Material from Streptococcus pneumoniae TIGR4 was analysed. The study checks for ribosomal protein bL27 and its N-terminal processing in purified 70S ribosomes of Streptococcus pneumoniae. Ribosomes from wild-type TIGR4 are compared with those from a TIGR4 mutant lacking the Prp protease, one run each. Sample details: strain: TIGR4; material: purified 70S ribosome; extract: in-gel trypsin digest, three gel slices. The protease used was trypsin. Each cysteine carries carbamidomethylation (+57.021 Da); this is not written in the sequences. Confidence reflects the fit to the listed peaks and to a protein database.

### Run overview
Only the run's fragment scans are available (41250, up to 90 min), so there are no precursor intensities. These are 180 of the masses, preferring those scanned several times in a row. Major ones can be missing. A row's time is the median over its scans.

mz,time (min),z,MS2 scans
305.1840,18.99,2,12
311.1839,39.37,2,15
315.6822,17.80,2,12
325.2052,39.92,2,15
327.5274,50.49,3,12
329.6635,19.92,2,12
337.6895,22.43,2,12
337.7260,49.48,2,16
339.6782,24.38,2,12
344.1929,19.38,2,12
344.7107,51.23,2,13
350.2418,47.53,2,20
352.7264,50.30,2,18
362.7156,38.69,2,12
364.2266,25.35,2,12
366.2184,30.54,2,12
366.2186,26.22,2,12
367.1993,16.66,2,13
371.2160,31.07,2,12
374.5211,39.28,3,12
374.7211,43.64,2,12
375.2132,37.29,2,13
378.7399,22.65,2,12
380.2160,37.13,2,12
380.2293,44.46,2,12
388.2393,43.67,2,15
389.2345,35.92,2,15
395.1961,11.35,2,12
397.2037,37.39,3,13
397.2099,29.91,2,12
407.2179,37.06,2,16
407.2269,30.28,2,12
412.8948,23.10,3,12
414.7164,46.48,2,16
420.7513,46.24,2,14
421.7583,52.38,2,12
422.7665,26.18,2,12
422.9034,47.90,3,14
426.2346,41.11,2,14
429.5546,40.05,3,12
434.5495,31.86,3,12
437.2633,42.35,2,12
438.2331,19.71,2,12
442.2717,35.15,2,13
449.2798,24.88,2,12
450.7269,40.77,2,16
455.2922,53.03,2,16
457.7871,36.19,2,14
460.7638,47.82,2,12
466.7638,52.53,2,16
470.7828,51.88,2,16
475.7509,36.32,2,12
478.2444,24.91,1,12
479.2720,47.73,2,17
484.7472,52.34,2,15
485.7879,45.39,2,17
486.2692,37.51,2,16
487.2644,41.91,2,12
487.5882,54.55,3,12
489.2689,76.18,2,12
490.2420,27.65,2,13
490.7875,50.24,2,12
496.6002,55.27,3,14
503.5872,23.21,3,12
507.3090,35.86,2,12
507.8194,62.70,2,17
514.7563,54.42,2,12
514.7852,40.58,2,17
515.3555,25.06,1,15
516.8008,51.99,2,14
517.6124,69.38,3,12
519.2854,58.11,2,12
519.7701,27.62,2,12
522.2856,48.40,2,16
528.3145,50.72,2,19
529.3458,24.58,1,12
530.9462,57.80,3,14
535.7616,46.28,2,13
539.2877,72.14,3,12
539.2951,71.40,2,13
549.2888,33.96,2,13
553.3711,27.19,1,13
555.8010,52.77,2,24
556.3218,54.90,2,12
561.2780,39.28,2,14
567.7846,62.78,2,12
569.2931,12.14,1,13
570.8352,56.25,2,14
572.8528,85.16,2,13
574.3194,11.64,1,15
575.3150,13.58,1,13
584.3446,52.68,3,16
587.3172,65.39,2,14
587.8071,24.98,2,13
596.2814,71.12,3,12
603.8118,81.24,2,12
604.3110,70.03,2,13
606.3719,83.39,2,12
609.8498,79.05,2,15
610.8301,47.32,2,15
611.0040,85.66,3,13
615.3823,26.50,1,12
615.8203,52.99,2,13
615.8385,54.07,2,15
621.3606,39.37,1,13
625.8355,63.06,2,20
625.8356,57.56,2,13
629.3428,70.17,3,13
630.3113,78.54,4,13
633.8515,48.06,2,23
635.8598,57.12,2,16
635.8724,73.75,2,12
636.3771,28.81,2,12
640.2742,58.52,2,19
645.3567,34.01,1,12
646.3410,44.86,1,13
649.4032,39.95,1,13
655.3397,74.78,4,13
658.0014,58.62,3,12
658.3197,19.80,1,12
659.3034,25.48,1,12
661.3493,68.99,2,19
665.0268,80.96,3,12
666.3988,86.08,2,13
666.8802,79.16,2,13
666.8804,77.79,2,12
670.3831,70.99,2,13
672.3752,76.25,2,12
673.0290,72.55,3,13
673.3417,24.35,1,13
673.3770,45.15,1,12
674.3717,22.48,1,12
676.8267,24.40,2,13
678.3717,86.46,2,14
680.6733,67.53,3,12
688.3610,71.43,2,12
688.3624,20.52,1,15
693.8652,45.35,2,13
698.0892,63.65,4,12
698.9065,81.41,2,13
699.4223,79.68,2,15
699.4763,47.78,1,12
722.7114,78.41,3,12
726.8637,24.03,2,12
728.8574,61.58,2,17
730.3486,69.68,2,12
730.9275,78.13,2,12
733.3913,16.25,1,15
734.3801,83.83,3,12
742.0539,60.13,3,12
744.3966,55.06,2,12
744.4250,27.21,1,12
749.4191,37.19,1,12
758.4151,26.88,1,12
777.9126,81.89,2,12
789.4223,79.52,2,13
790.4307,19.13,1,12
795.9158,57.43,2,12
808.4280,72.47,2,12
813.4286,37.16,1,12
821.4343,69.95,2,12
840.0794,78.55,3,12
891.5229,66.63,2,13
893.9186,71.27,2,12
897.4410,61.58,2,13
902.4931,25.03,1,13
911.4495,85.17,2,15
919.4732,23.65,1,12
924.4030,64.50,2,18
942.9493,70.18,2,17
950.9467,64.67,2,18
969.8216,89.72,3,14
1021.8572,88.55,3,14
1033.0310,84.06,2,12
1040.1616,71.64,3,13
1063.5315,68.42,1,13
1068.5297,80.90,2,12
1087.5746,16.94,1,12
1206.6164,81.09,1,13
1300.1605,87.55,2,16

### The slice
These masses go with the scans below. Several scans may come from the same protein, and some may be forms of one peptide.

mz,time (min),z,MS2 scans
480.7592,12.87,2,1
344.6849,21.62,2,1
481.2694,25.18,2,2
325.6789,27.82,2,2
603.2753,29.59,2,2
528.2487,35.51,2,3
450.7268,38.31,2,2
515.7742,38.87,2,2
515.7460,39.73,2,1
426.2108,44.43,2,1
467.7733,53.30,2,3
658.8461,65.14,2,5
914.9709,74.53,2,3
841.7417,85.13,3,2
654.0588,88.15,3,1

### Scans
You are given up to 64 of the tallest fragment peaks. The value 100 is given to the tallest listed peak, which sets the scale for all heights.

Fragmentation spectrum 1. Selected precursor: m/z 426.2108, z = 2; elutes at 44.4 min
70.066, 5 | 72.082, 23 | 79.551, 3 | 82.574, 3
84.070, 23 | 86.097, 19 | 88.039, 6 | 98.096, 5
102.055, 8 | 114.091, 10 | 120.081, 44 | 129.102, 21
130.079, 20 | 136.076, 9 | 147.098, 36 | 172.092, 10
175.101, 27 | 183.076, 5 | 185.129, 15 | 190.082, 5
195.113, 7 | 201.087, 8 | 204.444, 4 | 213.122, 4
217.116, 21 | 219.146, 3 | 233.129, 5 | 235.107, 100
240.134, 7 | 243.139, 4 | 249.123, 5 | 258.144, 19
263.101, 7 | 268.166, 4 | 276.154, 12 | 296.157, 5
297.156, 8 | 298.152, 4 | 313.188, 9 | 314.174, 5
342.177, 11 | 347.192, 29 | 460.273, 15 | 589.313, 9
Sequence: DFELAEK (0.98)
Protein: Probable nitronate monooxygenase (fabK, A0A0H2UNJ5)
Ions assigned: a(2) (235.107); immonium F (120.081); y(3) (347.192); y(1)-H2O (129.102); immonium L/I (86.097); y(2)-H2O (258.144); y(4) (460.273); y(2) (276.154); y(5) (589.313); immonium E (102.055); internal-AE (201.087); b(2) (263.101); a(1) (88.039); internal-AE-H2O (183.076)

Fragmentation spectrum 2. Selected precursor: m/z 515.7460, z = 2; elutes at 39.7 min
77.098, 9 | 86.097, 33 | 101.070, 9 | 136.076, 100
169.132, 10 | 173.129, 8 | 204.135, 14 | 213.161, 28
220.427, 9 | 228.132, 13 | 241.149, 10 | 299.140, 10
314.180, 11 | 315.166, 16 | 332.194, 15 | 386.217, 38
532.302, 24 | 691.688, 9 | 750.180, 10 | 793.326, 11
Sequence: GDYYSIQGK (0.90)
Protein: Carboxypeptidase (vanYb, A0AA95D6T5)
Ions assigned: immonium Y (136.076); immonium L/I (86.097); y(5) (532.302); y(3)-NH3 (315.166); y(3) (332.194); y(2) (204.135); y(3)-H2O (314.180); immonium Q (101.070)

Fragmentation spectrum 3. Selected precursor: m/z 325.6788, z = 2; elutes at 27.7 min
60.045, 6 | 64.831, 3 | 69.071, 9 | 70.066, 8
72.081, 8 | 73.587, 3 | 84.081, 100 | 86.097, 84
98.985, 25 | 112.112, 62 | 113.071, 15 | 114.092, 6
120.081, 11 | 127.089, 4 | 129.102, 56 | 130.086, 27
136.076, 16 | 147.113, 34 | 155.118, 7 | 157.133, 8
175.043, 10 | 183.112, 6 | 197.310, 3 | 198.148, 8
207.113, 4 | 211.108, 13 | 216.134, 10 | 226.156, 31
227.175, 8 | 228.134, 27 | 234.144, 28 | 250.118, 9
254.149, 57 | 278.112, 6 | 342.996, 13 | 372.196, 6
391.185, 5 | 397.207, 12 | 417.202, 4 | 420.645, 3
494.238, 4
Sequence: unknown

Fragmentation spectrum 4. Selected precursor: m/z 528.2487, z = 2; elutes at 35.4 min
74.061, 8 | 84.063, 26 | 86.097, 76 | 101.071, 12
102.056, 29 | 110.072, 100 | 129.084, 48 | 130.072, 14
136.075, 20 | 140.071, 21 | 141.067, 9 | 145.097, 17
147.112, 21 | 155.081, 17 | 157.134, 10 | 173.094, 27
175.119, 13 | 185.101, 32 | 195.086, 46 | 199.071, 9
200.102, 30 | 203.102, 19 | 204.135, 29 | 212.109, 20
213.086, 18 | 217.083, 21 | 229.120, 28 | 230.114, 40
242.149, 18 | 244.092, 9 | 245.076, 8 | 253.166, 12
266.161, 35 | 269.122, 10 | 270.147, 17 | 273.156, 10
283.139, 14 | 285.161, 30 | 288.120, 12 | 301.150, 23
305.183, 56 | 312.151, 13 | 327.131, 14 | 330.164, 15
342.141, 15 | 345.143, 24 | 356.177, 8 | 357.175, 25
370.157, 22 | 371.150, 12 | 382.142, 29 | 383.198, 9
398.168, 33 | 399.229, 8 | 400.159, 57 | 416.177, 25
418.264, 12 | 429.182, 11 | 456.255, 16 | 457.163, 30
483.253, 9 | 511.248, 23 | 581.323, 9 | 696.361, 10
Sequence: ETEDYITGK (0.99)
Protein: Phosphate import ATP-binding protein PstB 1 (pstB1, P63373)
Ions assigned: immonium L/I (86.097); y(3) (305.183); b(4)-H2O (457.163); y(2) (204.135); a(1) (102.056); y(1) (147.112); immonium Y (136.075); a(2) (203.102); b(2)-H2O (213.086); y(4) (418.264); y(6) (696.361); y(5) (581.323); immonium T (74.061)

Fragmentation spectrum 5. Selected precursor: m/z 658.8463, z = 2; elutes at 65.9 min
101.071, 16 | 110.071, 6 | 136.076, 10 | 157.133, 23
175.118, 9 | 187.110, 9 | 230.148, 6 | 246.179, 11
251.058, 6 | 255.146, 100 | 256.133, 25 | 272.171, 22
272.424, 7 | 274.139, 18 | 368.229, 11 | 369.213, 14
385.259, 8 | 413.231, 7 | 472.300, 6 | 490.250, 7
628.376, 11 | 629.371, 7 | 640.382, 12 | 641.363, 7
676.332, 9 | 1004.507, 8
Sequence: ALQGASIWDEVK (0.90)
Protein: Phosphate import ATP-binding protein PstB 1 (pstB1, P63373)
Ions assigned: a(2) (157.133); immonium Q (101.071); y(2) (246.179); y(5) (676.332); y(9) (1004.507); y(4) (490.250); b(7) (641.363)

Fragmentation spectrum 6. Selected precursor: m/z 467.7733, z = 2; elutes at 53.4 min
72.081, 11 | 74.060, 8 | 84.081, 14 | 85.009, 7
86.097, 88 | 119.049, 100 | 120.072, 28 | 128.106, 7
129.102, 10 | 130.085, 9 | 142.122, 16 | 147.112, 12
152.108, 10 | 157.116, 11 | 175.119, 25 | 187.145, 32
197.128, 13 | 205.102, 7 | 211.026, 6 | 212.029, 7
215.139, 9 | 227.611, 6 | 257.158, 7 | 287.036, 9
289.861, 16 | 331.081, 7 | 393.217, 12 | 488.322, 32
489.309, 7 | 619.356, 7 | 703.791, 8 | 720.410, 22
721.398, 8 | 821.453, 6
Sequence: LTTMTLVR (0.99)
Protein: Probable nitronate monooxygenase (fabK, A0A0H2UNJ5)
Ions assigned: immonium L/I (86.097); a(2) (187.145); y(4) (488.322); y(1) (175.119); y(6) (720.410); b(2)-H2O (197.128); immonium V (72.081); b(2) (215.139); immonium T (74.060); y(5) (619.356); y(2)-NH3 (257.158); y(7) (821.453)

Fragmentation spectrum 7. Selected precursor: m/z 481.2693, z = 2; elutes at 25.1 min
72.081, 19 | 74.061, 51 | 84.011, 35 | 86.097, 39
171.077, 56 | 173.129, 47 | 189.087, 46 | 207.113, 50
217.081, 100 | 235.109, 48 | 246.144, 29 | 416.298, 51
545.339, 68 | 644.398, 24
Sequence: TDTVELRK (0.99)
Protein: Phosphate import ATP-binding protein PstB 1 (pstB1, P63373)
Ions assigned: b(2) (217.081); y(4) (545.339); y(3) (416.298); a(1) (74.061); a(2) (189.087); immonium L/I (86.097); y(5) (644.398); immonium V (72.081)

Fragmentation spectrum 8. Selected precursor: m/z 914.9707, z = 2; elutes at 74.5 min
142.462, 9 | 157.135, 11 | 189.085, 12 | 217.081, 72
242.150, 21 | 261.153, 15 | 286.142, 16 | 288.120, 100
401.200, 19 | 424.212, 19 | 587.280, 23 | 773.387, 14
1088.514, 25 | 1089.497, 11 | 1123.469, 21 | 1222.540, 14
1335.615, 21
Sequence: TDAILQVSDLSVYYNK (0.99)
Protein: Phosphate import ATP-binding protein PstB 1 (pstB1, P63373)
Ions assigned: b(3) (288.120); b(2) (217.081); y(9) (1088.514); y(4) (587.280); internal-LQ (242.150); b(4) (401.200); y(3) (424.212); y(2) (261.153); y(6) (773.387); a(2) (189.085)

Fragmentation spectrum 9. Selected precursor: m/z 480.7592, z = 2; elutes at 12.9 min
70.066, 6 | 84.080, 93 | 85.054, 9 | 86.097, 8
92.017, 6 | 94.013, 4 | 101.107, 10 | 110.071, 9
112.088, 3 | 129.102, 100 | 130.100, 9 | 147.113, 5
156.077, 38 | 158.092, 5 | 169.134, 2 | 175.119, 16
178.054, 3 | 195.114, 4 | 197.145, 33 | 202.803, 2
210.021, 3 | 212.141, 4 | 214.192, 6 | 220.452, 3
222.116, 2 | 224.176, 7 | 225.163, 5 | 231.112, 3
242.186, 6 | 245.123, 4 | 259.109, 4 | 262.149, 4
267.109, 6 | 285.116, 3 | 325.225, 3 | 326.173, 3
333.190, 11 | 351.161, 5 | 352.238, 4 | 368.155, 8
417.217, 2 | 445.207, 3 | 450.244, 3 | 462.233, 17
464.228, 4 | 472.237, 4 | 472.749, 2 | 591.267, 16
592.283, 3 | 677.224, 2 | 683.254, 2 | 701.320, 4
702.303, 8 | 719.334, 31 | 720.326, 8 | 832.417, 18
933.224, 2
Sequence: KIQEEASR (0.99)
Protein: Probable nitronate monooxygenase (fabK, A0A0H2UNJ5)
Ions assigned: immonium K-NH3 (84.080); y(6) (719.334); y(7) (832.417); y(4) (462.233); y(1) (175.119); y(5) (591.267); y(3) (333.190); a(1) (101.107); immonium L/I (86.097); y(6)-NH3 (702.303); b(2)-H2O (224.176); a(2) (214.192); b(2) (242.186); b(2)-NH3 (225.163); y(6)-H2O^2 (351.161); y(1)-NH3 (158.092); b(3)-H2O (352.238); y(2) (262.149); parent-NH3^2 (472.237); y(6)-H2O (701.320); y(2)-NH3 (245.123); y(4)-NH3 (445.207); immonium R-NH3 (112.088)

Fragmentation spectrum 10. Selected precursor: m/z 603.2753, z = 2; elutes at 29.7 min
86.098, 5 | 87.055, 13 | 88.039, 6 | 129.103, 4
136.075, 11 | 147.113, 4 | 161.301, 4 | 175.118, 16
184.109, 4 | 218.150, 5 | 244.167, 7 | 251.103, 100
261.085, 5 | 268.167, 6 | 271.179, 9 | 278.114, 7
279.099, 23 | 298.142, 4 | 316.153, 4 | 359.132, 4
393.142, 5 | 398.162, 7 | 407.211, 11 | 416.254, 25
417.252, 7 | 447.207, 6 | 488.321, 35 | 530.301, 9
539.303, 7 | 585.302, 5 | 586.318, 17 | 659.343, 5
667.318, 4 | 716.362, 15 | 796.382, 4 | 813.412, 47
Sequence: DYNPGENPTAK (0.99)
Protein: Carboxypeptidase (vanYb, A0AA95D6T5)
Ions assigned: a(2) (251.103); y(8) (813.412); y(4) (416.254); b(2) (279.099); y(7) (716.362); immonium N (87.055); y(8)^2 (407.211); immonium Y (136.075); y(5) (530.301); internal-YN (278.114); a(1) (88.039); b(2)-H2O (261.085); y(2) (218.150); y(6) (659.343); b(3) (393.142); y(8)-NH3 (796.382); y(1)-H2O (129.103); y(1) (147.113)

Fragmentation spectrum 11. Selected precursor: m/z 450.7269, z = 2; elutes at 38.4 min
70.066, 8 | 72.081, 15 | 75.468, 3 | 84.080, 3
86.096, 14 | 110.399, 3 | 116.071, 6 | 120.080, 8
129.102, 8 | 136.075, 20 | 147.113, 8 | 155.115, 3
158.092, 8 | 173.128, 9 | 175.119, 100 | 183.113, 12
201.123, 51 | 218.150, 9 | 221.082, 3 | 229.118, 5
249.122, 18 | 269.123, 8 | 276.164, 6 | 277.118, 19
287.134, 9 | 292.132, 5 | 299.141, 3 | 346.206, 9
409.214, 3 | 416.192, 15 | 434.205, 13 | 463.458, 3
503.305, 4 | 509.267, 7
Sequence: DLYYGAAK (0.98)
Protein: Probable nitronate monooxygenase (fabK, A0A0H2UNJ5)
Ions assigned: a(2) (201.123); immonium Y (136.075); immonium L/I (86.096); y(4) (346.206); y(2) (218.150); y(1)-H2O (129.102); y(1) (147.113); y(5) (509.267); b(2) (229.118); immonium K-NH3 (84.080)

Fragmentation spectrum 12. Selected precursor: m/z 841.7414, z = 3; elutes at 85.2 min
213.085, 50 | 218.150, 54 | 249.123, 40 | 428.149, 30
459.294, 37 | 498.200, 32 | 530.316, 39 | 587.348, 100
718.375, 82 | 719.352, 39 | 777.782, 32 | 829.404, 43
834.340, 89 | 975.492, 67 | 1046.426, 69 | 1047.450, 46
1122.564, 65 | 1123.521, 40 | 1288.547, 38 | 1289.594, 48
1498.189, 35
Sequence: DAFKQEDPDLEIFEQMGAGALAK (0.90)
Protein: Probable nitronate monooxygenase (fabK, A0A0H2UNJ5)
Ions assigned: y(7) (587.348); b(9) (1046.426); y(10) (975.492); y(11) (1122.564); y(2) (218.150); b(11) (1288.547); y(5) (459.294)

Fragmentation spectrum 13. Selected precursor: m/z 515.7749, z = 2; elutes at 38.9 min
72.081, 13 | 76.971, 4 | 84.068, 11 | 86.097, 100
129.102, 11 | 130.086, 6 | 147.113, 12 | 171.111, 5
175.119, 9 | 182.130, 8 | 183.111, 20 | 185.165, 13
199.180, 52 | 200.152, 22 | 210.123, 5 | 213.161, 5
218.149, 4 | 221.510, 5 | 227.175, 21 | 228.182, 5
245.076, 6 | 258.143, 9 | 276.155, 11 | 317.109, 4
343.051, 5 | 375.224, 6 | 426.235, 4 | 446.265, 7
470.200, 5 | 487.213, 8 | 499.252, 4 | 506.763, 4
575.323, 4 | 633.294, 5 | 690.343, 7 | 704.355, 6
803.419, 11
Sequence: QVLDEAVEK (0.99)
Protein: Phosphate import ATP-binding protein PstB 1 (pstB1, P63373)
Ions assigned: immonium L/I (86.097); internal-VL-CO (185.165); immonium V (72.081); y(1) (147.113); y(7) (803.419); y(1)-H2O (129.102); y(2) (276.155); y(2)-H2O (258.143); y(6) (690.343); y(4) (446.265); y(1)-NH3 (130.086); internal-DE (245.076); y(3) (375.224); internal-VL (213.161); b(2)-H2O (210.123); parent-H2O^2 (506.763)

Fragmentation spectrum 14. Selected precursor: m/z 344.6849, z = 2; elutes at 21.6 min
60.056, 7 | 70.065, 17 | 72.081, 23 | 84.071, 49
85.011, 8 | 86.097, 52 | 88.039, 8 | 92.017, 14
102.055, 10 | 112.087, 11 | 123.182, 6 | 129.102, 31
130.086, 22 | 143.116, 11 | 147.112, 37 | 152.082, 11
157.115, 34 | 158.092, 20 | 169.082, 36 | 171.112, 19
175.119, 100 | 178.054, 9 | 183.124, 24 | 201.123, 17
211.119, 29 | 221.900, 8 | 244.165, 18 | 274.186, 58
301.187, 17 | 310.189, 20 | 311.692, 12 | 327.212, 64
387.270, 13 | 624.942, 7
Sequence: SQGATPK (0.30)
Protein: Carboxypeptidase (vanYb, A0AA95D6T5), if the peptide is right
Ions assigned: y(1) (147.112); y(1)-H2O (129.102); y(1)-NH3 (130.086); y(2) (244.165); immonium P (70.065)

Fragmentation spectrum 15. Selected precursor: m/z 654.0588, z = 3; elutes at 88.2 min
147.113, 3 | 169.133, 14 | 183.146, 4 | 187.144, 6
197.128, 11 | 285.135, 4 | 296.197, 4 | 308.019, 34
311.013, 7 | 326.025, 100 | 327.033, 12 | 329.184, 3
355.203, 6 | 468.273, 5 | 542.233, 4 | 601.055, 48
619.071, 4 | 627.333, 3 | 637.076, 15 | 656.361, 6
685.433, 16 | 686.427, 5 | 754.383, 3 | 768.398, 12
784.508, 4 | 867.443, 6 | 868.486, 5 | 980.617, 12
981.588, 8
Sequence: FHEAGIIVIPVVPSVALAK (0.90)
Protein: Probable nitronate monooxygenase (fabK, A0A0H2UNJ5)
Ions assigned: y(7) (685.433); y(10) (980.617); b(7) (768.398); b(2) (285.135); y(8) (784.508); b(5) (542.233); y(1) (147.113)

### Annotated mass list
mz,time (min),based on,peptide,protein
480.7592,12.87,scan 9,KIQEEASR,fabK
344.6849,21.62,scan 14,SQGATPK (only a guess),"vanYb, if the peptide is right"
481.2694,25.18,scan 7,TDTVELRK,pstB1
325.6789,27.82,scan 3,unassigned,-
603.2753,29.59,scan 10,DYNPGENPTAK,vanYb
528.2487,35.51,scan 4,ETEDYITGK,pstB1
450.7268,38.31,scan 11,DLYYGAAK,fabK
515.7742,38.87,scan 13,QVLDEAVEK,pstB1
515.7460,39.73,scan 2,GDYYSIQGK,vanYb
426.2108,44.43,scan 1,DFELAEK,fabK
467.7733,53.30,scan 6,LTTMTLVR,fabK
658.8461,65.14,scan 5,ALQGASIWDEVK,pstB1
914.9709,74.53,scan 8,TDAILQVSDLSVYYNK,pstB1
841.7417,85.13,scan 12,DAFKQEDPDLEIFEQMGAGALAK,fabK
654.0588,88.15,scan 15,FHEAGIIVIPVVPSVALAK,fabK

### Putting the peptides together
- Scans 1, 6, 9, 11, 12 and 15: 6 peptides of Probable nitronate monooxygenase (fabK, A0A0H2UNJ5). These scans cover residues 106-124, 148-155, 239-268 and 301-316 of its 324 residues.
- Scans 2 and 10: 2 peptides of Carboxypeptidase (vanYb, A0AA95D6T5). These scans cover residues 61-69 and 85-95 of its 238 residues. Scan 14 may belong here too.
- Scans 4, 5, 7, 8 and 13: 5 peptides of Phosphate import ATP-binding protein PstB 1 (pstB1, P63373). These scans cover residues 2-17, 79-86, 119-139 and 242-250 of its 252 residues.